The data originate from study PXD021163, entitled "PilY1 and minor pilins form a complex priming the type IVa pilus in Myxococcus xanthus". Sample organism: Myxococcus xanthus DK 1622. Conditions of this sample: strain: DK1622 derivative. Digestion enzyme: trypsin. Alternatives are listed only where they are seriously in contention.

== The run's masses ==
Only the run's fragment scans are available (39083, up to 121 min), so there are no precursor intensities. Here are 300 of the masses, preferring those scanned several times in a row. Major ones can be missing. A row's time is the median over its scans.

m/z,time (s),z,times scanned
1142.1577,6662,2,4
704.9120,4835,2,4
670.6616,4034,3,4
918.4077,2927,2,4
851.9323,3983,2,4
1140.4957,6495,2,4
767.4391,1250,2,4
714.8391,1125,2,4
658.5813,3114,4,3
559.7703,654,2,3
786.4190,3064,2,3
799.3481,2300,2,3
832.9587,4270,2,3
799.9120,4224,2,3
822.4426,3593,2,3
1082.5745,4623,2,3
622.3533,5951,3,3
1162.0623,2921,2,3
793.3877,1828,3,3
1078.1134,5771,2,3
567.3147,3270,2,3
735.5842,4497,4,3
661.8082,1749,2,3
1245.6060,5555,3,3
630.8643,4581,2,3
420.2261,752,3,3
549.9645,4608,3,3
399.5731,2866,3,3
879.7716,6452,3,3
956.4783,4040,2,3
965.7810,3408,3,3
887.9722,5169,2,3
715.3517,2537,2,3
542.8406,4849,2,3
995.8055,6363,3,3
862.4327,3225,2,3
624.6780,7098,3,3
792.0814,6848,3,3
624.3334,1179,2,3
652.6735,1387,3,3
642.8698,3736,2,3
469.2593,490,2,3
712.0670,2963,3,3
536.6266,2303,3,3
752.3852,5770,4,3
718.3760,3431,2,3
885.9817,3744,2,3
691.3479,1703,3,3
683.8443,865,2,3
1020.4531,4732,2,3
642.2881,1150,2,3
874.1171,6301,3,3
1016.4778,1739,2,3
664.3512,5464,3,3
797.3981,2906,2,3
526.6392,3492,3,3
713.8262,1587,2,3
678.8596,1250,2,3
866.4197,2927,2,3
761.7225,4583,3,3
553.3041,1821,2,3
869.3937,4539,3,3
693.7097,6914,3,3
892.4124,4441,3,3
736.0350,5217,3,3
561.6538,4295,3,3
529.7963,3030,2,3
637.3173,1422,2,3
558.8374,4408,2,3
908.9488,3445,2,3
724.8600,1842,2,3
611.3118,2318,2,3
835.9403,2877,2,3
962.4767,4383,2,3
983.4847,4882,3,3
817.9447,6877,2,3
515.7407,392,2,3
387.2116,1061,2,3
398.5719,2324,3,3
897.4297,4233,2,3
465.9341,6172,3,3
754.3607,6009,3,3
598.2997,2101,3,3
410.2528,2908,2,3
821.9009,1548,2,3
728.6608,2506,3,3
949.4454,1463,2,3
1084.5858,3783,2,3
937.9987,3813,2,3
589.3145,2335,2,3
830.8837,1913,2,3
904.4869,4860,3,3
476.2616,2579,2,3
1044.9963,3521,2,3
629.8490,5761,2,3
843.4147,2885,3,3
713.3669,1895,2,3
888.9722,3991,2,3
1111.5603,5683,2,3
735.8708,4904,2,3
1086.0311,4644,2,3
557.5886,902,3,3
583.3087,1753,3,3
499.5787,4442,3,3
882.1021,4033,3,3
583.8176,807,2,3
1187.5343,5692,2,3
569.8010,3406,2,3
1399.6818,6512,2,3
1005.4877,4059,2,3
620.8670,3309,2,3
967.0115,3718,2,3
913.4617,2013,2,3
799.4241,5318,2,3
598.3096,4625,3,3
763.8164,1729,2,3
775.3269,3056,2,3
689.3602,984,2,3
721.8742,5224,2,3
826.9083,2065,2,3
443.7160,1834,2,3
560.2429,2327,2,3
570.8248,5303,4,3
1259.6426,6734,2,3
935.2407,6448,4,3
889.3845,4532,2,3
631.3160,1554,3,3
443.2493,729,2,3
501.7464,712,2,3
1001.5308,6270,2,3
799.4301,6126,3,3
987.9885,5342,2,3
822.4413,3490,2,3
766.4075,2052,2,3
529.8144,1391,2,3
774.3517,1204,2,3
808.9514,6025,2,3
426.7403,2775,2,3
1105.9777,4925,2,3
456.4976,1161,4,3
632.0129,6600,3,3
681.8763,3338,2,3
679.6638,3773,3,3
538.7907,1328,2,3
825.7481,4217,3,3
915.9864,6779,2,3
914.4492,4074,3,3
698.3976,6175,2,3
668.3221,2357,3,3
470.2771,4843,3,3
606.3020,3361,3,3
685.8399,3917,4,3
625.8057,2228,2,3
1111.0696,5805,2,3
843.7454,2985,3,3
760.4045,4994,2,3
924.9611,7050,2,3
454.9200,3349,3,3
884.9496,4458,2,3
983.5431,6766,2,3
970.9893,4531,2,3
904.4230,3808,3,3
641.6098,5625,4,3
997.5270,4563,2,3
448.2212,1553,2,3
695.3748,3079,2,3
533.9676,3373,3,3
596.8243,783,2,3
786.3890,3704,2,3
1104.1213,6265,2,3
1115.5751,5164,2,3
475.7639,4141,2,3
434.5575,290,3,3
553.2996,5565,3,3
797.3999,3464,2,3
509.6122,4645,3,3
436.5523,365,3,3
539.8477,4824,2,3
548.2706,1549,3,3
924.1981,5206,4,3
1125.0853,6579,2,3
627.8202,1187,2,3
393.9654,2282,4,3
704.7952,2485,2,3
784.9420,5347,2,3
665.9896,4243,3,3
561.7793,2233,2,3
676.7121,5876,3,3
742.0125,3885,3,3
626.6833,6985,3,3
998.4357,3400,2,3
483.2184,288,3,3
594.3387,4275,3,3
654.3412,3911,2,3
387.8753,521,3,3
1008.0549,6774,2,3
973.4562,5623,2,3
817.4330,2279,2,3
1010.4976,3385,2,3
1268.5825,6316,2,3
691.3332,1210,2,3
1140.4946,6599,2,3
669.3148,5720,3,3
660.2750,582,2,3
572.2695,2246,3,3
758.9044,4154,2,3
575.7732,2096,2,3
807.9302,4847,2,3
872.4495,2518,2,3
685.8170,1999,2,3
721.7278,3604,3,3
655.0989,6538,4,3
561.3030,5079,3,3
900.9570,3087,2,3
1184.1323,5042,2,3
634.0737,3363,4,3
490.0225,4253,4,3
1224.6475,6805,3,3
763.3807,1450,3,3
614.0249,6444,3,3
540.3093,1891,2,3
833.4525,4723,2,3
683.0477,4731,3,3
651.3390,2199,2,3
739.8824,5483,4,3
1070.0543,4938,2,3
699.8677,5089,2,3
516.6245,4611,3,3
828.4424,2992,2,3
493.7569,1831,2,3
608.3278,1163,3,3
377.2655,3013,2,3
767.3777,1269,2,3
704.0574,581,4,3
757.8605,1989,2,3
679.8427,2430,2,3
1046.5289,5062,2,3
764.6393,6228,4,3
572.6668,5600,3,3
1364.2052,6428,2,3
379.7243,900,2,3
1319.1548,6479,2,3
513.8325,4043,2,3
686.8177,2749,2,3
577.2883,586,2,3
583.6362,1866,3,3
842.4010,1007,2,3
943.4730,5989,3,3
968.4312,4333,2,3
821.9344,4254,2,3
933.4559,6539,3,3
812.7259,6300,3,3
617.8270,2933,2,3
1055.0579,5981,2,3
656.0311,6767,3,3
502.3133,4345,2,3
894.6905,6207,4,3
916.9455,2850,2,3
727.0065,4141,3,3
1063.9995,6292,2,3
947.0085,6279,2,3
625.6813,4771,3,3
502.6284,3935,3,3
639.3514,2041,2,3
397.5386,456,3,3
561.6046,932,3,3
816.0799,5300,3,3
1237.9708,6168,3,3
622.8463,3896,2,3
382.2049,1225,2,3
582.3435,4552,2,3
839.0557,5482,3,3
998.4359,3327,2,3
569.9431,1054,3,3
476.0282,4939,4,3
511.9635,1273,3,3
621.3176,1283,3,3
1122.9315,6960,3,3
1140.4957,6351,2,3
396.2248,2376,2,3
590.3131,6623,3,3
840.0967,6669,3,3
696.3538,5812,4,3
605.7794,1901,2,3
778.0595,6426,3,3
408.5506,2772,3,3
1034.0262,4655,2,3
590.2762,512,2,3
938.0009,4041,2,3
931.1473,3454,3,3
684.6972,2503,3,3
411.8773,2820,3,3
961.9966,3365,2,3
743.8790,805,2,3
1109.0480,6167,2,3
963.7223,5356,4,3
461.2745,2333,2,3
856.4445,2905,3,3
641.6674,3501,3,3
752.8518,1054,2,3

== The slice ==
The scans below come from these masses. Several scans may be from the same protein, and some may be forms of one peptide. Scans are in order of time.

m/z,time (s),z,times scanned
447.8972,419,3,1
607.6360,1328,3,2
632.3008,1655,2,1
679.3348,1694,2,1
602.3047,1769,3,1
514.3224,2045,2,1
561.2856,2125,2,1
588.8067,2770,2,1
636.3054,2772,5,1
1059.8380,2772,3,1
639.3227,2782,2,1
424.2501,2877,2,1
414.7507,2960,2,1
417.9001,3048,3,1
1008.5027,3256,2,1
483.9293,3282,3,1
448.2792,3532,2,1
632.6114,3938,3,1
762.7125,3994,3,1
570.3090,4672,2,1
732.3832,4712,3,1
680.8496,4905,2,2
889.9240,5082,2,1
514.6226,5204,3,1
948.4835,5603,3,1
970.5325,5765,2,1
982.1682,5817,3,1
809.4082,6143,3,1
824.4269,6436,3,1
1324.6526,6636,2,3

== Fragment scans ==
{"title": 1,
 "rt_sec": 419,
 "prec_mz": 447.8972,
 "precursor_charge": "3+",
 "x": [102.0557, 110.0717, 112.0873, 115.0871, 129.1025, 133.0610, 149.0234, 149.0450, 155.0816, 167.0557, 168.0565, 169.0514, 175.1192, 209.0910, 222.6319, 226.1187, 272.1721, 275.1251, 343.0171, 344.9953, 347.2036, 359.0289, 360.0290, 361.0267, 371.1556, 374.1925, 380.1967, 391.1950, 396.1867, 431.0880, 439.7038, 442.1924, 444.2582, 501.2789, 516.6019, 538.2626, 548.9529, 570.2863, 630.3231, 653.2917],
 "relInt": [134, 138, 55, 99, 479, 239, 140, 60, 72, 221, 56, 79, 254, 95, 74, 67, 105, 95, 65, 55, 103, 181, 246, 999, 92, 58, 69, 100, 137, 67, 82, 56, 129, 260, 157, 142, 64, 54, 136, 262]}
Candidate: AKPASDAAEGPTAR
Match confidence: good
Competing matches: -
Ions assigned:
y5	501.2789
y1	175.1192
y6	630.3231
E immonium	102.0557
y4	444.2582
y3	347.2036
y4(2+)	222.6319
R-NH3 immonium	112.0873
b6	570.2863

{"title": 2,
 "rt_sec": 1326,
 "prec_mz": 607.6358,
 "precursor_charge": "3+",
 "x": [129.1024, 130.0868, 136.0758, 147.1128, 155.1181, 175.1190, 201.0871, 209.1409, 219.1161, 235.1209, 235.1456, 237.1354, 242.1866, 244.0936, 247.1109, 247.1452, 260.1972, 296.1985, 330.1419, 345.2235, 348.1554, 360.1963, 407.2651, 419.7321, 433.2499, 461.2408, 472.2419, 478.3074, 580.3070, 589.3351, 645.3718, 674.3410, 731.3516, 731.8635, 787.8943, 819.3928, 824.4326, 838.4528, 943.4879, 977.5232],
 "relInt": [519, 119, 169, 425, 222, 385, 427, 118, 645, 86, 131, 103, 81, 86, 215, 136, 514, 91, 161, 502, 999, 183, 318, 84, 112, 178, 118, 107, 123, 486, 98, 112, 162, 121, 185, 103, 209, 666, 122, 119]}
Candidate: M(+15.99)VINMGPSHPATHGTVR
Match confidence: good
Competing matches: -
Ions assigned:
y8	838.4528
a2	219.1161
y1	175.1190
b2	247.1109
y15(2+)	787.8943
b3	360.1963
y14(2+)	731.3516
y11(2+)	580.3070
y13(2+)	674.3410
b3-CH4SO	296.1985
y8(2+)	419.7321

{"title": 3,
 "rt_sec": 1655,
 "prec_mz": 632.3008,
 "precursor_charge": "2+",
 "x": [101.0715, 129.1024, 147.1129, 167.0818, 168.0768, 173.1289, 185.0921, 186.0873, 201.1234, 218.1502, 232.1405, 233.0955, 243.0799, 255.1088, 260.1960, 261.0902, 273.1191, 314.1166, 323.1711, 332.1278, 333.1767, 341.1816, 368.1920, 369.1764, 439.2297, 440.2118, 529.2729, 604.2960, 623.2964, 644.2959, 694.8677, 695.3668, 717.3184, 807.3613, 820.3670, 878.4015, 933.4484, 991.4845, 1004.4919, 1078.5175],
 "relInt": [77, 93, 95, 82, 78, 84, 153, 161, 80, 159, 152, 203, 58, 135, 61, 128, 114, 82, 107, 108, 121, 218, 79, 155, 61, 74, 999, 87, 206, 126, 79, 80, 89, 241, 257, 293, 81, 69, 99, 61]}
Candidate: QGSIAYDPAEGR
Match confidence: firm
Competing matches: -
Ions assigned:
y5	529.2729
y8	878.4015
y7	807.3613
parent-H2O(2+)	623.2964
b2	186.0873
b4-NH3	369.1764
y2	232.1405
b3-H2O	255.1088
y6	644.2959
b3	273.1191
b7-H2O	717.3184
internal SI-CO	173.1289
internal SI	201.1234
b4-H2O	368.1920
b2-H2O	168.0768
a1	101.0715
b5-NH3	440.2118
y9	991.4845
b5-H2O	439.2297
y10	1078.5175

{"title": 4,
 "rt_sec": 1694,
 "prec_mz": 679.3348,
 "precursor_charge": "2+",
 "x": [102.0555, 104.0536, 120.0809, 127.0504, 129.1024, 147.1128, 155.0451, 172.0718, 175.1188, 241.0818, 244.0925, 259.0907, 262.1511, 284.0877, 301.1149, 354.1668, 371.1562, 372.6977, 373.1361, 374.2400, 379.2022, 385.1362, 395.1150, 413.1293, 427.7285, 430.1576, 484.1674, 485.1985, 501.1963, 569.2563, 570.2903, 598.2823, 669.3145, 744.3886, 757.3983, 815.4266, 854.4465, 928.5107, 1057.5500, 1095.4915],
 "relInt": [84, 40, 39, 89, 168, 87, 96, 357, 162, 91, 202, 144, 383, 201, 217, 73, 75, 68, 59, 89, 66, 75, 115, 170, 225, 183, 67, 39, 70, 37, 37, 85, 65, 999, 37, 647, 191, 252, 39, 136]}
Candidate: GNEEIAPSADNIK
Match confidence: firm
Competing matches: -
Ions assigned:
y7	744.3886
y8	815.4266
b2	172.0718
y9	928.5107
b3	301.1149
internal NE	244.0925
b3-NH3	284.0877
b4	430.1576
b4-NH3	413.1293
y1-H2O	129.1024
internal EE	259.0907
b2-NH3	155.0451
internal EE-H2O	241.0818
y3	374.2400
y1	147.1128
internal PSADNI	598.2823
E immonium	102.0555
internal PSAD	371.1562
y7(2+)	372.6977
internal NEE	373.1361
y10	1057.5500
internal PSADN	485.1985

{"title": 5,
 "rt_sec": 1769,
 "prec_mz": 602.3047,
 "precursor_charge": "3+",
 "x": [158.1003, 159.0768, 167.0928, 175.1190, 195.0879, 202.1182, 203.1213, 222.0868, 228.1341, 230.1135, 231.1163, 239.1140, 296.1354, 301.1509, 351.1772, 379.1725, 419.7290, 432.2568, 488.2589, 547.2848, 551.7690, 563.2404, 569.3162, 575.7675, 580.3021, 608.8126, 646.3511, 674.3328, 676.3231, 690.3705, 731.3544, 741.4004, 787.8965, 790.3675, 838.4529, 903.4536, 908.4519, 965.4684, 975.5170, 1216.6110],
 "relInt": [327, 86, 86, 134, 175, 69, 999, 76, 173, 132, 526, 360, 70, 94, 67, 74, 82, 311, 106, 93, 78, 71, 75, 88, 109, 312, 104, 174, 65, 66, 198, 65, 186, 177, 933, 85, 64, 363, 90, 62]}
Compared with scan 2, this peptide measures about 15.99 Da lighter. Recurring here: scan 2's y1, y8, y8(2+), y11(2+), y13(2+), y14(2+) and y15(2+). Shifted by that mass: scan 2's b2 to 231.1163.
Candidate: MVINMGPSHPATHGTVR
Match confidence: firm
Competing matches: -
Ions assigned:
a2	203.1213
y8	838.4529
b2	231.1163
internal TH	239.1140
y12(2+)	608.8126
y4	432.2568
y14(2+)	731.3544
y15(2+)	787.8965
internal HG	195.0879
y13(2+)	674.3328
internal IN	228.1341
y1	175.1190
y11(2+)	580.3021
y9(2+)	488.2589
y9	975.5170
internal HG-CO	167.0928
y8(2+)	419.7290
y5	569.3162
internal GPSH	379.1725
internal THG	296.1354
y7	741.4004
y12	1216.6110
Further peaks fit a co-eluting peptide: TGAAINIEDSGR (2+, m/z 602.30): b2 159.0768, b3 230.1135, b4 301.1509, y5 563.2404, y6 676.3231, y7 790.3675, y8 903.4536

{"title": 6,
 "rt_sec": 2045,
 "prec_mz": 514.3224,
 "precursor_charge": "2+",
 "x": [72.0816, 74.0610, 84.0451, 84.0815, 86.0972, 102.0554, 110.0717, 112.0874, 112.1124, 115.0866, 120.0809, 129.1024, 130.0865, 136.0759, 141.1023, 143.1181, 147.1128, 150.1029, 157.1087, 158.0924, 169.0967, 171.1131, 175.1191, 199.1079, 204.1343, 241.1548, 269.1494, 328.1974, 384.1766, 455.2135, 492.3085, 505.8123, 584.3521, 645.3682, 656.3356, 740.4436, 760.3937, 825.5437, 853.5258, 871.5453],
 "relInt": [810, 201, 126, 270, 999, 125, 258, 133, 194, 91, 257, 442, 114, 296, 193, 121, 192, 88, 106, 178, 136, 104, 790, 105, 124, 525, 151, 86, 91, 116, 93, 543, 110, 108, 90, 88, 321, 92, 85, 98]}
Candidate: RGTGVLVGLR
Match confidence: good
Competing matches: -
Ions assigned:
L/I immonium	86.0972
V immonium	72.0816
y1	175.1191
parent-NH3(2+)	505.8123
T immonium	74.0610
y1-NH3	158.0924
R-NH3 immonium	112.0874
internal GL-CO	143.1181
b6	584.3521
y1-H2O	157.1087
internal GL	171.1131
b8	740.4436
y3-NH3	328.1974
b9	853.5258

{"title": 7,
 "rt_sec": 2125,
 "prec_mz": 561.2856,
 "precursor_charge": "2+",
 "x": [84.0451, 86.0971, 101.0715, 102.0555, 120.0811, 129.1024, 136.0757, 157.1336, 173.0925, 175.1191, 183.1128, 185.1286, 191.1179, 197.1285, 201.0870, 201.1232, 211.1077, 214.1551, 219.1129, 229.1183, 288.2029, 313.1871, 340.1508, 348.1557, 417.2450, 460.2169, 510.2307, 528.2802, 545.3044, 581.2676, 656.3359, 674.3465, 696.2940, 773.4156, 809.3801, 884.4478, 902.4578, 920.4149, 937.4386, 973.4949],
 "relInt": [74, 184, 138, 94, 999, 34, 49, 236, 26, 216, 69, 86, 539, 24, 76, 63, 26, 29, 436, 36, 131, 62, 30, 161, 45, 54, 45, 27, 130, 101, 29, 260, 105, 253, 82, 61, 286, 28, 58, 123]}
Candidate: AIQIDAGYDR
Match confidence: good
Competing matches: -
Ions assigned:
a2	157.1336
y1	175.1191
L/I immonium	86.0971
Q immonium	101.0715
y6	696.2940
y5	581.2676
b2	185.1286
y7	809.3801
Q-NH3 immonium	84.0451
b3	313.1871
y8	937.4386
y8-H2O(2+)	460.2169
Y immonium	136.0757
y4	510.2307
y8-NH3	920.4149
Further peaks fit a co-eluting peptide: FAEVEQEIR (2+, m/z 560.79): b2 219.1129, y2 288.2029, b3 348.1557, y3 417.2450, y4 545.3044, y5 674.3465, y6 773.4156, y7 902.4578, y8 973.4949

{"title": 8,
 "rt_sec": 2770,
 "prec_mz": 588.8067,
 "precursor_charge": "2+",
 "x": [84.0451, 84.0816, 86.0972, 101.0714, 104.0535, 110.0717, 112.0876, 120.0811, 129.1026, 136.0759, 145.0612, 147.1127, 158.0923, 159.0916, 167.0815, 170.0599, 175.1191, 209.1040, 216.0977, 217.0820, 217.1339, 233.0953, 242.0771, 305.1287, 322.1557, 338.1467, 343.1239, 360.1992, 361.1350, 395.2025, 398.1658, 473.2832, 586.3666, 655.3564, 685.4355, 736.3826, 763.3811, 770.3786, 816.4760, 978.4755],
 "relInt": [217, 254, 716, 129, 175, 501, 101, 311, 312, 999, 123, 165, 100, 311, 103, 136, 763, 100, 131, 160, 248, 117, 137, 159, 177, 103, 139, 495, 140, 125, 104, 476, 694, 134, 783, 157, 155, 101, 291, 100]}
Candidate: GSDTMVILGQR
Match confidence: firm
Competing matches: -
Ions assigned:
y6	685.4355
y1	175.1191
L/I immonium	86.0972
y5	586.3666
y3	360.1992
y4	473.2832
y7	816.4760
Q-NH3 immonium	84.0451
M immonium	104.0535
internal DT	217.0820
b4	361.1350
b4-H2O	343.1239
b3-H2O	242.0771
Q immonium	101.0714
b2	145.0612
internal TM	233.0953
R-NH3 immonium	112.0876
y1-NH3	158.0923

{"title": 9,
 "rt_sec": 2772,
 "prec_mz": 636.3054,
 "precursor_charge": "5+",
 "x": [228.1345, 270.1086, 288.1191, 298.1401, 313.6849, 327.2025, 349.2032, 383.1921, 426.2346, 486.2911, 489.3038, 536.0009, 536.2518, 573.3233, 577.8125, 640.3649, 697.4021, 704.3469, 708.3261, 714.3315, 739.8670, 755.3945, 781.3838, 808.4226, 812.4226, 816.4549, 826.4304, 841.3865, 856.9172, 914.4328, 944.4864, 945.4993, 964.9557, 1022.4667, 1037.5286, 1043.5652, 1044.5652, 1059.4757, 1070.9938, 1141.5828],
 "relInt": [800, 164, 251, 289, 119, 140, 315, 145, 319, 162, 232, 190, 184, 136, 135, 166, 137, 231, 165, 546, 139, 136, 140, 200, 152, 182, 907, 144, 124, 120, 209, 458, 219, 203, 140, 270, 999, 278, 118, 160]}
Candidate: ADTLKPEAPNPDTDAYAHESELDAHLQTK
Match confidence: firm
Competing matches: -
Ions assigned:
b8	826.4304
y19(3+)	714.3315
internal KPEA	426.2346
y6(2+)	349.2032
internal PEA	298.1401
b3	288.1191
y4	489.3038
y12(2+)	704.3469
y17(2+)	964.9557
y18(2+)	1022.4667
b8-H2O	808.4226
b3-H2O	270.1086
y10	1141.5828
y7	812.4226
b4-H2O	383.1921
b16-H2O(2+)	841.3865
b10	1037.5286
y13(2+)	739.8670
y6	697.4021
b7	755.3945
y15(2+)	856.9172
y16(2+)	914.4328
y19(2+)	1070.9938
Further peaks fit a co-eluting peptide: VQVEELSPIEK (2+, m/z 635.85): b2 228.1345, b3 327.2025, y4 486.2911, y5 573.3233, y9 1043.5652

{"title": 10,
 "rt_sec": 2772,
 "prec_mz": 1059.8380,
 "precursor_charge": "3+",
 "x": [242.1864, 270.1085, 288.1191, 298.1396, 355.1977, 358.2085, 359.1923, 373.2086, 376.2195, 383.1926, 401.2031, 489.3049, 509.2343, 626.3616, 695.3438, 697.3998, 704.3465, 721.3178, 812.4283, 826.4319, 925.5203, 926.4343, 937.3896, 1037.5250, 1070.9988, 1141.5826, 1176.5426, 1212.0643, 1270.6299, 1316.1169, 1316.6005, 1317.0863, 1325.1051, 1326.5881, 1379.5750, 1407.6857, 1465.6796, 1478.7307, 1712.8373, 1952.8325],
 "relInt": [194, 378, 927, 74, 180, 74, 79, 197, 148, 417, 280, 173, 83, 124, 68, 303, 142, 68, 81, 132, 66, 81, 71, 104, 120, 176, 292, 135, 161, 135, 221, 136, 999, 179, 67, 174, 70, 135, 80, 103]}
Same neutral mass as scan 9, at another charge and at about the same time. Recurring here: that scan's b8, b10, y4, y6, y7, y10, y12(2+) and y19(2+).
Candidate: ADTLKPEAPNPDTDAYAHESELDAHLQTK
Match confidence: firm
Competing matches: -
Ions assigned:
y24(2+)	1325.1051
b3	288.1191
b4-H2O	383.1926
b3-H2O	270.1085
y6	697.3998
y21(2+)	1176.5426
b4	401.2031
y24-NH3(2+)	1316.6005
a4	373.2086
internal LK	242.1864
internal KPE	355.1977
y10	1141.5826
y12	1407.6857
y4	489.3049
y11	1270.6299
y3	376.2195
y12(2+)	704.3465
y24-H2O(2+)	1316.1169
y13	1478.7307
y22(2+)	1212.0643
b8	826.4319
y19(2+)	1070.9988
b10	1037.5250
internal PEAPN	509.2343
y7	812.4283
y15	1712.8373
y3-NH3	359.1923
internal PEA	298.1396
y3-H2O	358.2085
b14	1465.6796
y12-H2O(2+)	695.3438
y8	925.5203

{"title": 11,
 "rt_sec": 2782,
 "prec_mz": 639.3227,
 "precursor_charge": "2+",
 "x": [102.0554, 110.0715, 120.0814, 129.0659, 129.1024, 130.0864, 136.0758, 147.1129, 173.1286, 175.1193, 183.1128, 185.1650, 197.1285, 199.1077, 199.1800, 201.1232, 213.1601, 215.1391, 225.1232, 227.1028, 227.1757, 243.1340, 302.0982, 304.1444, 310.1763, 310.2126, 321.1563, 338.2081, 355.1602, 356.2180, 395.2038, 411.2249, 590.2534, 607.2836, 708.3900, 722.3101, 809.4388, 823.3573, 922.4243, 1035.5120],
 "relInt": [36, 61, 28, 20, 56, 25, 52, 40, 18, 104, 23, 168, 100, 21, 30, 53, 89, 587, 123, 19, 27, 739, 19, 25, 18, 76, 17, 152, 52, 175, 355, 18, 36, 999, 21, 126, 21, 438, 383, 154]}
Candidate: ELIVTDPDGYR
Match confidence: firm
Competing matches: -
Ions assigned:
y5	607.2836
b2	243.1340
a2	215.1391
y7	823.3573
y8	922.4243
y3	395.2038
b3	356.2180
internal IV-CO	185.1650
y9	1035.5120
b3-H2O	338.2081
y6	722.3101
b2-H2O	225.1232
y1	175.1193
internal IV	213.1601
internal VT	201.1232
Y immonium	136.0758
a1	102.0554
y5-NH3	590.2534
internal LI-CO	199.1800
internal LI	227.1757
y5(2+)	304.1444
internal VT-H2O	183.1128
internal VT-CO	173.1286
y2-NH3	321.1563

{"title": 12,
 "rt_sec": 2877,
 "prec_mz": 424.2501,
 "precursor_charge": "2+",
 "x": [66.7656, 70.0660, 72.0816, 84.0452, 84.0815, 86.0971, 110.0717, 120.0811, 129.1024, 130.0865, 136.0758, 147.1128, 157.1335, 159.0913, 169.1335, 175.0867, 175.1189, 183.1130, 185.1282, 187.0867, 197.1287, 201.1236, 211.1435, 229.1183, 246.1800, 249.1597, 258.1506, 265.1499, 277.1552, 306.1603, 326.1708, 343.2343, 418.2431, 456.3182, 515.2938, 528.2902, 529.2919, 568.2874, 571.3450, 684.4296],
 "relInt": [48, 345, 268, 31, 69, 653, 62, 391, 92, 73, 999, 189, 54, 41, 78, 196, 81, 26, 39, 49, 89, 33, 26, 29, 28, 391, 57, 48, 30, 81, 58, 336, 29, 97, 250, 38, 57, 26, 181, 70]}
Candidate: YIDLPVK
Match confidence: firm
Competing matches: -
Ions assigned:
Y immonium	136.0758
L/I immonium	86.0971
a2	249.1597
P immonium	70.0660
y3	343.2343
V immonium	72.0816
y1	147.1128
y5	571.3450
y4	456.3182
y1-H2O	129.1024
internal PV	197.1287
internal PV-CO	169.1335
y1-NH3	130.0865
y6	684.4296
K-NH3 immonium	84.0815
internal DLP	326.1708
internal ID-CO	201.1236
b2	277.1552
internal ID	229.1183
y2	246.1800
internal LP	211.1435

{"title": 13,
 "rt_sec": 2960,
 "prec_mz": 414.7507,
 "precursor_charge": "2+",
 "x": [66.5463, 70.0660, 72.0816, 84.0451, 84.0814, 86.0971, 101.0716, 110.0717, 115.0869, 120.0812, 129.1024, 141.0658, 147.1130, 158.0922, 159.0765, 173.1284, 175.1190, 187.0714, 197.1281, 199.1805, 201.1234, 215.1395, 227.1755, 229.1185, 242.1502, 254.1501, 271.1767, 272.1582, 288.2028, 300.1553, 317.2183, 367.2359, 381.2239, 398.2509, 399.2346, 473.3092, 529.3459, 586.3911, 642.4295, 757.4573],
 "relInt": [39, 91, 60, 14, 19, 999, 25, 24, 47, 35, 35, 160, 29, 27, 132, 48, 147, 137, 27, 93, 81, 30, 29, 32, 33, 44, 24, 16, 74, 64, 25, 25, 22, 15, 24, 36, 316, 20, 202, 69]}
Candidate: ADLLQLR
Match confidence: firm
Competing matches: -
Ions assigned:
L/I immonium	86.0971
y4	529.3459
y5	642.4295
y1	175.1190
b2	187.0714
a2	159.0765
internal LL-CO	199.1805
internal DL-CO	201.1234
y2	288.2028
y6	757.4573
b3	300.1553
internal LQ	242.1502
internal DL	229.1185
internal LL	227.1755
y1-NH3	158.0922
Q immonium	101.0716
y2-NH3	271.1767
y3-NH3	399.2346
a3	272.1582
y3-H2O	398.2509
Q-NH3 immonium	84.0451

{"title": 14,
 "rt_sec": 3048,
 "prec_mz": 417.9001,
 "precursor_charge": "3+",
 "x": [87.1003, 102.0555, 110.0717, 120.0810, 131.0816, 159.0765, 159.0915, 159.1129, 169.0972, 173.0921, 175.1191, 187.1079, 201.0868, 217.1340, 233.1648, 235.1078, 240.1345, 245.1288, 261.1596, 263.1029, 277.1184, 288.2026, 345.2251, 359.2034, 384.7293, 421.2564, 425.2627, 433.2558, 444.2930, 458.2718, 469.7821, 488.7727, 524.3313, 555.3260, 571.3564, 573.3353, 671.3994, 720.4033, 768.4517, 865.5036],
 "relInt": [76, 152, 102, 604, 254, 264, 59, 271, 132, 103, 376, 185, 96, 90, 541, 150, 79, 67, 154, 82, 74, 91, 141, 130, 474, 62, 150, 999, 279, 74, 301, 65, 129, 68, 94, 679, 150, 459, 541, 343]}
Candidate: VSAEPPFVHLR
Match confidence: firm
Competing matches: -
Ions assigned:
y7(2+)	433.2558
F immonium	120.0810
y6	768.4517
y6(2+)	384.7293
y1	175.1191
y7	865.5036
a2	159.1129
internal SA	159.0765
internal SA-CO	131.0816
b2	187.1079
E immonium	102.0555
y5	671.3994
y3	425.2627
b2-H2O	169.0972
y4	524.3313
internal AE-CO	173.0921
H immonium	110.0717
internal AE	201.0868
y2	288.2026
internal PF-CO	217.1340
b3-H2O	240.1345
internal PF	245.1288
y8-H2O(2+)	488.7727
Further peaks fit a co-eluting peptide: IFEVGLR (2+, m/z 417.25): b2 261.1596, y3 345.2251, y4 444.2930, y5 573.3353, y6 720.4033

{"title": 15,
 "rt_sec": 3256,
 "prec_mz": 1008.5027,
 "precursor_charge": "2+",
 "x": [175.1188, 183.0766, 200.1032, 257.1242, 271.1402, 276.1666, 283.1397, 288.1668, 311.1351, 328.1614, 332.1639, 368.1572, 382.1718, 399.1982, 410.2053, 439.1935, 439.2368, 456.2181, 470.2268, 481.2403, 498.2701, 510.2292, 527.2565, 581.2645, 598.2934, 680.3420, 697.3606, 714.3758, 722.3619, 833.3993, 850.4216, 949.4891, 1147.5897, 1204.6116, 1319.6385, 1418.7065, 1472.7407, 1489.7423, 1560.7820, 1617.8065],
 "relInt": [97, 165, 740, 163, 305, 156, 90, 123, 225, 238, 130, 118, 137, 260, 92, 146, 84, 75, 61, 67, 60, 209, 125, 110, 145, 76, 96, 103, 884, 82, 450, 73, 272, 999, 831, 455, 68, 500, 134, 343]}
Candidate: AQAQGAAVDGPTVQPWYTR
Match confidence: firm
Competing matches: -
Ions assigned:
y10	1204.6116
y5	722.3619
y11	1319.6385
b2	200.1032
y13	1489.7423
y12	1418.7065
y6	850.4216
y15	1617.8065
b3	271.1402
y9	1147.5897
b4	399.1982
internal QAQ	328.1614
b6-NH3	510.2292
b2-NH3	183.0766
internal AQG	257.1242
y2	276.1666
b5-NH3	439.1935
b7	598.2934
b4-NH3	382.1718
y14	1560.7820
b6	527.2565
b7-NH3	581.2645
y1	175.1188
b8	697.3606
y6-NH3	833.3993
b8-NH3	680.3420
b5	456.2181
y7	949.4891

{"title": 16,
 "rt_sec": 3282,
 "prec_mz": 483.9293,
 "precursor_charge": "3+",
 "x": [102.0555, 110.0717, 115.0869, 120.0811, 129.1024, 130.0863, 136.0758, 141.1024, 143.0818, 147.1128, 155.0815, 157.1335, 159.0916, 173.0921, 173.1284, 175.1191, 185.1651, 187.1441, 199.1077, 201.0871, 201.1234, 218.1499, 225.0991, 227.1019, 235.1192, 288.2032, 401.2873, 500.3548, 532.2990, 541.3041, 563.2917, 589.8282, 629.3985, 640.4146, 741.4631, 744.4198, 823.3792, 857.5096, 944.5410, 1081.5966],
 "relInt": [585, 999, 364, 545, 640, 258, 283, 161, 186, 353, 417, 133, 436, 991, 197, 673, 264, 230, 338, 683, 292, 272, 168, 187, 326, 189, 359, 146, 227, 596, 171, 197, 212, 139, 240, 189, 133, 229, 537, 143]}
Candidate: AEAPHSLDEVLLR
Match confidence: firm
Competing matches: -
Ions assigned:
H immonium	110.0717
a2	173.0921
b2	201.0871
y1	175.1191
y9(2+)	541.3041
E immonium	102.0555
y8	944.5410
y3	401.2873
internal PH	235.1192
internal SL	201.1234
y7	857.5096
y9-H2O(2+)	532.2990
y5	629.3985
y10(2+)	589.8282
internal SL-CO	173.1284
y6	744.4198
y2	288.2032
internal HS	225.0991
y4	500.3548
y9	1081.5966

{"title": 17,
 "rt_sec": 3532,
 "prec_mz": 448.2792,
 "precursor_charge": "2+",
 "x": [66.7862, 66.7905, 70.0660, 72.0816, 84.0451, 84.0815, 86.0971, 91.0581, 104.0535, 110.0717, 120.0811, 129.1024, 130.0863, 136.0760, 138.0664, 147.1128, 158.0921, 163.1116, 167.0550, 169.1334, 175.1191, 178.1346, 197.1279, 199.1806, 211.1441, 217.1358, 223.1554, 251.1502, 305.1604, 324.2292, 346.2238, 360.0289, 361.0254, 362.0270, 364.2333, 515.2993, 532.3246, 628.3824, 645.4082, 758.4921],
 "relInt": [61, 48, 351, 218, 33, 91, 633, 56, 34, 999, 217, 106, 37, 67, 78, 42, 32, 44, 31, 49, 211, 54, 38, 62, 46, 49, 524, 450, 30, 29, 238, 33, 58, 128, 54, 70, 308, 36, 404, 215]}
Candidate: HLLPLFR
Match confidence: firm
Competing matches: -
Ions assigned:
H immonium	110.0717
L/I immonium	86.0971
a2	223.1554
b2	251.1502
y5	645.4082
P immonium	70.0660
y4	532.3246
b3-H2O	346.2238
F immonium	120.0811
y6	758.4921
y1	175.1191
y4-NH3	515.2993
b3	364.2333
internal LP	211.1441
y5-NH3	628.3824
y1-NH3	158.0921
y2-NH3	305.1604
internal LLP	324.2292

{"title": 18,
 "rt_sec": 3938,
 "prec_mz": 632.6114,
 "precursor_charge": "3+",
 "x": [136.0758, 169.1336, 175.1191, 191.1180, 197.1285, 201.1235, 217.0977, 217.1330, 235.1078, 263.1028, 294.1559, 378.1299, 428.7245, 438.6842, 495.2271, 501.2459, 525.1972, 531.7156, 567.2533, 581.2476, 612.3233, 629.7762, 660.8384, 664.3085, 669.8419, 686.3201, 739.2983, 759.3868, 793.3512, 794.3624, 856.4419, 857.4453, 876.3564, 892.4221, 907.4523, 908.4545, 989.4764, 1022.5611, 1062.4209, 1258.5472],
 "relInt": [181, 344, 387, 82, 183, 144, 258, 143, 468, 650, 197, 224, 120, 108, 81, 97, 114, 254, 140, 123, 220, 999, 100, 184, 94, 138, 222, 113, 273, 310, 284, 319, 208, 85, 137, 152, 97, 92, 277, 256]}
Candidate: FDFDIPVGEHGDNYDR
Match confidence: firm
Competing matches: -
Ions assigned:
y11(2+)	629.7762
b2	263.1028
a2	235.1078
y1	175.1191
internal PV-CO	169.1336
y9	1062.4209
y11	1258.5472
y9(2+)	531.7156
internal DFD	378.1299
y6	739.2983
y7	876.3564
internal PV	197.1285
Y immonium	136.0758
y4	567.2533
y12(2+)	686.3201
y10(2+)	581.2476
b4	525.1972
y7(2+)	438.6842
Further peaks fit a co-eluting peptide: VGHIGLYRDPETLSPVEYYYR (4+, m/z 632.57): b3 294.1559, y3 501.2459, y4 664.3085, y5 793.3512, y6 892.4221, y7 989.4764

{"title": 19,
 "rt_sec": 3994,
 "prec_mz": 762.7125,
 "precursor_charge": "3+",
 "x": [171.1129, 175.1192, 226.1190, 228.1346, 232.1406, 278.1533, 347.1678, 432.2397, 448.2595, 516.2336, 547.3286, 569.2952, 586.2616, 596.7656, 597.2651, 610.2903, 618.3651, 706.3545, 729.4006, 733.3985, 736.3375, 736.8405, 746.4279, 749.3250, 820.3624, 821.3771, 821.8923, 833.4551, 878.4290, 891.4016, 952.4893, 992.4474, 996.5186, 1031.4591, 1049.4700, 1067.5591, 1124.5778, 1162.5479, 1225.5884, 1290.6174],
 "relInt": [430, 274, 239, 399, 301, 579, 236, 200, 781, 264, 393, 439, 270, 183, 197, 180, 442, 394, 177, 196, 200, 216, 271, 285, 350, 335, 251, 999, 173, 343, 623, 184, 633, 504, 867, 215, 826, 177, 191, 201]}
Candidate: VEGHYYAATGIGAYSQAVGIMK
Match confidence: firm
Competing matches: -
Ions assigned:
y8	833.4551
b10	1049.4700
y11	1124.5778
y4	448.2595
y9	996.5186
y2	278.1533
b10-H2O	1031.4591
y6	618.3651
internal GI	171.1129
internal GIG	228.1346
y5	547.3286
b7	820.3624
b8	891.4016
b6	749.3250
y7	746.4279
b5	586.2616
b10-H2O(2+)	516.2336
y10	1067.5591
b13	1290.6174
b9	992.4474
b12(2+)	610.2903
y7-NH3	729.4006
b11	1162.5479

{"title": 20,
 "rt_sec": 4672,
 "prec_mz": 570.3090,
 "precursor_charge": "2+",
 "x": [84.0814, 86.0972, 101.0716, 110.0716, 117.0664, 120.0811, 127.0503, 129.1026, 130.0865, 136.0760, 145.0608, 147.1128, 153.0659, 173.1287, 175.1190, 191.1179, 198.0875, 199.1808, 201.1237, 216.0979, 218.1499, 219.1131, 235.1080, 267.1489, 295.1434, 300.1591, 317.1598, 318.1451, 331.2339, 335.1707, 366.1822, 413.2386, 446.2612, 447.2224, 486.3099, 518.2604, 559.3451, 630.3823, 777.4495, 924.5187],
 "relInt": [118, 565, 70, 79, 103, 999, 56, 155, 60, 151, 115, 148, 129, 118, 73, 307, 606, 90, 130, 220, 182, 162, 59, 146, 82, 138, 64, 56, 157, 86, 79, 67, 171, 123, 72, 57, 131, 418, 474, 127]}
Candidate: GSAFFAIDLAK
Match confidence: firm
Competing matches: -
Ions assigned:
F immonium	120.0811
b3-H2O	198.0875
L/I immonium	86.0972
y7	777.4495
y6	630.3823
internal AF-CO	191.1179
b3	216.0979
y2	218.1499
y4	446.2612
internal AF	219.1131
y3	331.2339
y1-H2O	129.1026
y1	147.1128
internal FF-CO	267.1489
y5	559.3451
y2-NH3	201.1237
y8	924.5187
internal FAID	447.2224
K-NH3 immonium	84.0814
b2	145.0608
a2	117.0664
internal FF	295.1434
internal AFF	366.1822
internal AIDL	413.2386
y1-NH3	130.0865
b2-H2O	127.0503

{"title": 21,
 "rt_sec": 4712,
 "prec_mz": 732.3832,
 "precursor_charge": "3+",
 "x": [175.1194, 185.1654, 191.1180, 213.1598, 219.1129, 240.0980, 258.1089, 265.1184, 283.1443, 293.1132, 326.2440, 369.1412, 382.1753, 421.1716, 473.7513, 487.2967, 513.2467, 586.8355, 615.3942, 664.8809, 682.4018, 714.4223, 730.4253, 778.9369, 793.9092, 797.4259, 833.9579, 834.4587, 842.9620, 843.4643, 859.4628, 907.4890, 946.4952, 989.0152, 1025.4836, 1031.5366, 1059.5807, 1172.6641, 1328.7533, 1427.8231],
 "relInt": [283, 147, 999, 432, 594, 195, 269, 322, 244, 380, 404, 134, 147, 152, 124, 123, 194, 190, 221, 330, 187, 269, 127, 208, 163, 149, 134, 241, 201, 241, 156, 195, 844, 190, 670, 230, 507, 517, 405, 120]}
Candidate: AFYEQEVGVLISEDKLQAR
Match confidence: firm
Competing matches: -
Ions assigned:
a2	191.1180
y8	946.4952
b2	219.1129
y10	1172.6641
y9	1059.5807
internal VL	213.1598
y12	1328.7533
internal VLI	326.2440
internal YE	293.1132
y12(2+)	664.8809
internal YE-CO	265.1184
y1	175.1194
internal EQ	258.1089
y15(2+) 13C	843.4643
y15-NH3(2+)	834.4587
y5	615.3942
y14(2+)	778.9369
y15(2+)	842.9620
y16(2+)	907.4890
internal EQ-H2O	240.0980
y17(2+)	989.0152
y10(2+)	586.8355
y7	859.4628
internal YEQ	421.1716
internal VL-CO	185.1654
b3	382.1753
y15-H2O(2+)	833.9579
y6	730.4253
y8(2+)	473.7513
y4	487.2967
y13	1427.8231

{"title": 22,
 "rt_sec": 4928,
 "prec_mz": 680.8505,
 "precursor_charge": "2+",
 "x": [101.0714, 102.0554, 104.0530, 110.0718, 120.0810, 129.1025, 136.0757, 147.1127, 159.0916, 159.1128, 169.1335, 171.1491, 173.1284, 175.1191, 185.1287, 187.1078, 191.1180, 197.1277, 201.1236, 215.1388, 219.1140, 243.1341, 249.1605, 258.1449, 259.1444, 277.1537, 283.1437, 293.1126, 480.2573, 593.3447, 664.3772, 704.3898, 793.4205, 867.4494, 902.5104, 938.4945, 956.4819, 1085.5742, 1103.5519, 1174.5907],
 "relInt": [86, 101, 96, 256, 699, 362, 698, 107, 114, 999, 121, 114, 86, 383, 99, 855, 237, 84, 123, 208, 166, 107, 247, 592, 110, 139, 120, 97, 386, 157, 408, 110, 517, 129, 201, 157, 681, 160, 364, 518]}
Candidate: SVAFYEALGFTR
Match confidence: firm
Competing matches: -
Ions assigned:
a2	159.1128
b2	187.1078
F immonium	120.0810
Y immonium	136.0757
y8	956.4819
b3	258.1449
y10	1174.5907
y7	793.4205
y6	664.3772
y4	480.2573
y1	175.1191
y9	1103.5519
internal AF-CO	191.1180
internal AF	219.1140
y5	593.3447
E immonium	102.0554
internal AL	185.1287
internal YE	293.1126

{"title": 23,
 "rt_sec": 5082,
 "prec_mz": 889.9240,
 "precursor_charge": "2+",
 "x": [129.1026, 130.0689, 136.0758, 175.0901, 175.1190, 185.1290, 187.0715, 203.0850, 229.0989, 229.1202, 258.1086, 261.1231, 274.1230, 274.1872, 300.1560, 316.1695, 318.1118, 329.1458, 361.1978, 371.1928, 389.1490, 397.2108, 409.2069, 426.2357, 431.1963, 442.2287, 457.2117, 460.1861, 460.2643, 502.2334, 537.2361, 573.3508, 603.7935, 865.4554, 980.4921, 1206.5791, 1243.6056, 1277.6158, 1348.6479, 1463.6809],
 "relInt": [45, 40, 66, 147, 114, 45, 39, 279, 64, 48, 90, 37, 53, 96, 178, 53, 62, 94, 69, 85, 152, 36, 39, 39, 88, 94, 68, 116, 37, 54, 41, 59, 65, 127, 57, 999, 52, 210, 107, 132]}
Candidate: MALDAAPEDYELVWR
Match confidence: firm
Competing matches: -
Ions assigned:
y9	1206.5791
b2	203.0850
y10	1277.6158
internal ALD	300.1560
a2	175.0901
y12	1463.6809
y6	865.4554
y1	175.1190
y11	1348.6479
internal DAA	258.1086
b4	431.1963
internal ALDA	371.1928
y2	361.1978
Y immonium	136.0758
y9(2+)	603.7935
y4	573.3508
y7	980.4921
b5	502.2334
b3	316.1695
internal LD	229.1202
internal AL	185.1290
internal DA	187.0715
y3	460.2643

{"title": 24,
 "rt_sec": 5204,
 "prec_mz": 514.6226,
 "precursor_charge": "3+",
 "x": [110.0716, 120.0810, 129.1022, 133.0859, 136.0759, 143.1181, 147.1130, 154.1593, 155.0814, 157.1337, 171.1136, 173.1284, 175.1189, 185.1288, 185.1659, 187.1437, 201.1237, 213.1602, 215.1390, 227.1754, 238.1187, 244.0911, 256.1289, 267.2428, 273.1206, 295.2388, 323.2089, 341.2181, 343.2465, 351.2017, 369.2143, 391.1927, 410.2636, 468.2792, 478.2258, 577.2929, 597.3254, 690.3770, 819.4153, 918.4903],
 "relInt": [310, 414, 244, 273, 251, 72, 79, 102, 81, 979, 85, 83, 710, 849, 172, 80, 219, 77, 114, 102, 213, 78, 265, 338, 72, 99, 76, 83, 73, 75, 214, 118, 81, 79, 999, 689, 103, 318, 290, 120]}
Candidate: ALAPGTLVELVSTDR
Match confidence: firm
Competing matches: -
Ions assigned:
y4	478.2258
a2	157.1337
b2	185.1288
y1	175.1189
y5	577.2929
y6	690.3770
y7	819.4153
internal PGT	256.1289
internal PGTL	369.2143
internal PGT-H2O	238.1187
internal LV-CO	185.1659
y8	918.4903
y3	391.1927
internal TL	215.1390
internal PGTLVE	597.3254
internal PG	155.0814
internal TL-CO	187.1437
internal PGTLV	468.2792
internal LV	213.1602
y2-NH3	273.1206

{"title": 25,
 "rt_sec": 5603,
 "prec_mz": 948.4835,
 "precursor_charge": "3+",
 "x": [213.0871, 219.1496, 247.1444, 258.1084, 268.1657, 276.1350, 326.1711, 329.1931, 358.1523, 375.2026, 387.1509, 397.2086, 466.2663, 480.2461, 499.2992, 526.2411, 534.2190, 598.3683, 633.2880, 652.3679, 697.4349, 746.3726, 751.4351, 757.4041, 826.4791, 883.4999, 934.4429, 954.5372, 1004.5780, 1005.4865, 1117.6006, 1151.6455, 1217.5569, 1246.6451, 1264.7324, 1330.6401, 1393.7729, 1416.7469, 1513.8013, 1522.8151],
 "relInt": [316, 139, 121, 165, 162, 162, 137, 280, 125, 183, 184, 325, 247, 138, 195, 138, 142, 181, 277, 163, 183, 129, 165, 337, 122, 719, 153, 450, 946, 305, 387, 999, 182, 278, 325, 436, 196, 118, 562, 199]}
Candidate: GHYPAPPDVAPDIPGLEYAGEVVAVGPR
Match confidence: firm
Competing matches: -
Ions assigned:
y9	883.4999
y15	1513.8013
y10	954.5372
b13	1330.6401
y11	1117.6006
y15(2+)	757.4041
internal APDI	397.2086
internal PD	213.0871
b10	1005.4865
y3	329.1931
y12	1246.6451
y5	499.2992
y7	697.4349
b12	1217.5569
y6	598.3683
internal AGE	258.1084
internal VAP	268.1657
b9	934.4429
internal PPDVA	480.2461
b5	526.2411
internal PDI	326.1711
b3	358.1523
y8	826.4791
y14	1416.7469
Further peaks fit a co-eluting peptide: VFQEEIFGPVVSVATFK (2+, m/z 949.01): b2 247.1444, b3 375.2026, y4 466.2663, b5 633.2880, y6 652.3679, b6 746.3726, y7 751.4351, y10 1004.5780, y11 1151.6455, y12 1264.7324, y13 1393.7729, y14 1522.8151

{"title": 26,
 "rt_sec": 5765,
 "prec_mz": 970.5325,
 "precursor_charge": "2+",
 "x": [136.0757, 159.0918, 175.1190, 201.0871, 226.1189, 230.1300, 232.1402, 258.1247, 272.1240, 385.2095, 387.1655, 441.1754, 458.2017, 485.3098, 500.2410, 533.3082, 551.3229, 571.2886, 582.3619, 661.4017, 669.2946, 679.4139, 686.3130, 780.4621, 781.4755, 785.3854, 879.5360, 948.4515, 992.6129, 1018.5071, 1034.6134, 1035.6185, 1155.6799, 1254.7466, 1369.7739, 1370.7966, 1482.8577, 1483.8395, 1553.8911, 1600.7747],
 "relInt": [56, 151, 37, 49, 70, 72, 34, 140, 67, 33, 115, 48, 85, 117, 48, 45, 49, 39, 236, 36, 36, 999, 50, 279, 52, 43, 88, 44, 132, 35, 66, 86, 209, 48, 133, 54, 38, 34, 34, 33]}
Candidate: WAEALDVYLVTPPPQLK
Match confidence: firm
Competing matches: -
Ions assigned:
y6	679.4139
y7	780.4621
y5	582.3619
y10	1155.6799
W immonium	159.0918
b2	258.1247
y12	1369.7739
y9	992.6129
y4	485.3098
b3	387.1655
y8	879.5360
b4	458.2017
a2	230.1300
internal PQ	226.1189
internal AEA	272.1240
Y immonium	136.0757
b6	686.3130
internal AE	201.0871
y11	1254.7466
internal PPPQL	533.3082
b8	948.4515
b7	785.3854
b5	571.2886
y13	1482.8577
y14	1553.8911
internal AEAL	385.2095

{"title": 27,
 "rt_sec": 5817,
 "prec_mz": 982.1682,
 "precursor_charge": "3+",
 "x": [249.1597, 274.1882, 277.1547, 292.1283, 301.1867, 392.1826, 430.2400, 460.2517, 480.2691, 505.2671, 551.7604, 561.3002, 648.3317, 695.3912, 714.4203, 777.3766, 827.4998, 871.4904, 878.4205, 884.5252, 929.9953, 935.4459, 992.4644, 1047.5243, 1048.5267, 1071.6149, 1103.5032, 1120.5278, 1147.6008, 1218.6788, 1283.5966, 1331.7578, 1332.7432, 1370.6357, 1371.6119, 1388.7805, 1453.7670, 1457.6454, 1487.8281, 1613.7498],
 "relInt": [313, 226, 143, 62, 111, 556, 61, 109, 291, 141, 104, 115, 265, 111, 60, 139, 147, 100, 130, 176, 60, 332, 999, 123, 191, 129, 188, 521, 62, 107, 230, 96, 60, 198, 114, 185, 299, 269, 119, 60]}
Candidate: YIDLPVKLEFLGVSSYQGGTESTGEVR
Match confidence: firm
Competing matches: -
Ions assigned:
y10	992.4644
b3	392.1826
y11	1120.5278
y9	935.4459
a2	249.1597
y14	1457.6454
y6	648.3317
y12	1283.5966
y2	274.1882
y13	1370.6357
y11-NH3	1103.5032
b12	1388.7805
b2	277.1547
b4	505.2671
y7	777.3766
y8	878.4205
b9	1071.6149
y5	561.3002
y4	460.2517
b10	1218.6788
y11-H2O(2+)	551.7604
b11	1331.7578
internal YQ	292.1283
y16	1613.7498
internal PVKLEF	714.4203

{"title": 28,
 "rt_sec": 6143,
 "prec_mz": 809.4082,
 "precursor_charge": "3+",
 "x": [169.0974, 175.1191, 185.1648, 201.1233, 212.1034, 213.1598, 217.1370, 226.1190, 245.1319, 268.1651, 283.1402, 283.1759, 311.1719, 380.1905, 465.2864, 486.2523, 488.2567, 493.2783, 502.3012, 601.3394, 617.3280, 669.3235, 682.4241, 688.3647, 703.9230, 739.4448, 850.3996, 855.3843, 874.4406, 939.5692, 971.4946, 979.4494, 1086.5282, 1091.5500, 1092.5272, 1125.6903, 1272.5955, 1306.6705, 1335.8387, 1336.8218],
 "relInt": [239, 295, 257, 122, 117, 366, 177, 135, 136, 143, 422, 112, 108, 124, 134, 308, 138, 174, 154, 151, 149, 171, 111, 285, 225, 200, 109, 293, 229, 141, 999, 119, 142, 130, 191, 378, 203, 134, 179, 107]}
Candidate: MLATALPGGVGSVDADPWADLVDR
Match confidence: good
Competing matches: -
Ions assigned:
y8	971.4946
internal LV	213.1598
y8(2+)	486.2523
y1	175.1191
y6	688.3647
internal LV-CO	185.1648
y7	874.4406
y11	1272.5955
a2	217.1370
y4	502.3012
b6	601.3394
y5	617.3280
internal LPG	268.1651
y9	1086.5282
b5	488.2567
b2	245.1319
y22(2+)	1091.5500
internal PGG	212.1034
internal PGGV	311.1719

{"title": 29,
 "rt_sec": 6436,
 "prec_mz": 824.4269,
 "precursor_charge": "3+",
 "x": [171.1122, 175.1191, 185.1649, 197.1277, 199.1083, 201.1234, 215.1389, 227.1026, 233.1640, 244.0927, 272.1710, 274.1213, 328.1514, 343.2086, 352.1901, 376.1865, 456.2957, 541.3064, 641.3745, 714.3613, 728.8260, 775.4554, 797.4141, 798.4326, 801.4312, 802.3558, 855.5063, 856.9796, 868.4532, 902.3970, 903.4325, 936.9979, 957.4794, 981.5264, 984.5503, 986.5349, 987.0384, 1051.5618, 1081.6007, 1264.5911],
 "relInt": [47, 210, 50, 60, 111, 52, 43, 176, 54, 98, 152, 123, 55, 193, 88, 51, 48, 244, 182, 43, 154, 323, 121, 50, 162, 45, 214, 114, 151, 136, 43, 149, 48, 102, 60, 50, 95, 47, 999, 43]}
Candidate: GADLC(+57.02)LDLVGGGYVPETLNALAPR
Match confidence: good
Competing matches: -
Ions assigned:
y10	1081.6007
y10(2+)	541.3064
y8	855.5063
y1	175.1191
y3	343.2086
y6	641.3745
internal PE	227.1026
y2	272.1710
internal LC(+57.02)	274.1213
internal PE-CO	199.1083
b3	244.0927
internal VP	197.1277
y9	984.5503
internal PET	328.1514
y16-H2O(2+)	798.4326
y4	456.2957
b9	957.4794
internal TL	215.1389

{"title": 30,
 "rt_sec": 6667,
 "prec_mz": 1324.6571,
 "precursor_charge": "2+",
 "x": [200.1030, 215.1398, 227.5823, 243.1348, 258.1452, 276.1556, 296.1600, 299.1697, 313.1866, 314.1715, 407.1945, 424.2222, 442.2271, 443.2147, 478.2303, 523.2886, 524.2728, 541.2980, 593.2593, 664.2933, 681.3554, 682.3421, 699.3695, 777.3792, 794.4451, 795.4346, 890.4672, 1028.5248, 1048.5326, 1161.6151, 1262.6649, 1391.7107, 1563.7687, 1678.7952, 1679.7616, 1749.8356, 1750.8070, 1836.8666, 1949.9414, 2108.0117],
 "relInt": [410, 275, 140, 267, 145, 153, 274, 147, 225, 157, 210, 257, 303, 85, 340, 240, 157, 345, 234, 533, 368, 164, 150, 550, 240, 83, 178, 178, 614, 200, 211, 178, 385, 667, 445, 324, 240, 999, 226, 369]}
Candidate: no peptide assigned

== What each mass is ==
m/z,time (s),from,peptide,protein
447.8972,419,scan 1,AKPASDAAEGPTAR,Non-ribosomal peptide synthase (Q1D3S3)
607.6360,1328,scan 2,M(+15.99)VINMGPSHPATHGTVR,nuoD
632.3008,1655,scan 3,QGSIAYDPAEGR,Tetratricopeptide repeat protein (Q1D856)
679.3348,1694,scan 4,GNEEIAPSADNIK,pstS
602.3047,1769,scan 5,MVINMGPSHPATHGTVR,nuoD
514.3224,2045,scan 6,RGTGVLVGLR,Glyoxalase family protein (Q1CZB5)
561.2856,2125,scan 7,AIQIDAGYDR,Tetratricopeptide repeat protein (Q1D856)
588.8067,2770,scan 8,GSDTMVILGQR,pstS
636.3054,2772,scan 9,ADTLKPEAPNPDTDAYAHESELDAHLQTK,nuoD
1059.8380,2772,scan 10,ADTLKPEAPNPDTDAYAHESELDAHLQTK,nuoD
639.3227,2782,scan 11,ELIVTDPDGYR,Glyoxalase family protein (Q1CZB5)
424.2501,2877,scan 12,YIDLPVK,hpt
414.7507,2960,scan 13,ADLLQLR,"NAD(P)H quinone oxidoreductase, PIG3 family (Q1D423)"
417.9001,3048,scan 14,VSAEPPFVHLR,Glyoxalase family protein (Q1CZB5)
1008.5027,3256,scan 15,AQAQGAAVDGPTVQPWYTR,Glyoxalase family protein (Q1CZB5)
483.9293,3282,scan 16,AEAPHSLDEVLLR,Glyoxalase family protein (Q1CZB5)
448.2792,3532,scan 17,HLLPLFR,"NAD(P)H quinone oxidoreductase, PIG3 family (Q1D423)"
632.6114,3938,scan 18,FDFDIPVGEHGDNYDR,nuoD
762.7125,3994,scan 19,VEGHYYAATGIGAYSQAVGIMK,Tetratricopeptide repeat protein (Q1D856)
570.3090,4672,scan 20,GSAFFAIDLAK,hpt
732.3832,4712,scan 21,AFYEQEVGVLISEDKLQAR,hpt
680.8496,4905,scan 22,SVAFYEALGFTR,Glyoxalase family protein (Q1CZB5)
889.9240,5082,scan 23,MALDAAPEDYELVWR,Tetratricopeptide repeat protein (Q1D856)
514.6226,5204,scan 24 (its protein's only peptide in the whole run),ALAPGTLVELVSTDR,UPF0033 domain-containing protein (Q1D7G5) (rests on one peptide)
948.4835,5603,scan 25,GHYPAPPDVAPDIPGLEYAGEVVAVGPR,"NAD(P)H quinone oxidoreductase, PIG3 family (Q1D423)"
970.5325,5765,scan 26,WAEALDVYLVTPPPQLK,Glyoxalase family protein (Q1CZB5)
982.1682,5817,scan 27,YIDLPVKLEFLGVSSYQGGTESTGEVR,hpt
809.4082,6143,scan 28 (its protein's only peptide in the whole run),MLATALPGGVGSVDADPWADLVDR,Uncharacterized protein (Q1DDE6) (rests on one peptide)
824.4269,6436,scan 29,GADLC(+57.02)LDLVGGGYVPETLNALAPR,"NAD(P)H quinone oxidoreductase, PIG3 family (Q1D423)"
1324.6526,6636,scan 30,unlabelled,-

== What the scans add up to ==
- Scans 2, 5, 9, 10 and 18: 3 peptides of NADH-quinone oxidoreductase subunit D (nuoD, Q1D8S7). These scans cover residues 2-30, 32-48 and 266-281 of its 415 residues.
- Scans 3, 7, 19 and 23: 4 peptides of Tetratricopeptide repeat protein (MXAN_2958, Q1D856). These scans cover residues 68-82, 122-143, 160-169 and 236-247 of its 265 residues.
- Scans 4 and 8: 2 peptides of Phosphate-binding protein (pstS, Q1D323). These scans cover residues 29-39 and 214-226 of its 273 residues.
- Scans 6, 11, 14, 15, 16, 22 and 26: 7 peptides of Glyoxalase family protein (MXAN_6123, Q1CZB5). These scans cover residues 16-55 and 60-112 of its 119 residues.
- Scans 12, 20, 21 and 27: 4 peptides of Hypoxanthine phosphoribosyltransferase (hpt, Q1D299). These scans cover residues 2-20 and 45-82 of its 177 residues.
- Scans 13, 17, 25 and 29: 4 peptides of NAD(P)H quinone oxidoreductase, PIG3 family (MXAN_4429, Q1D423). These scans cover residues 42-76, 211-234 and 285-291 of its 329 residues.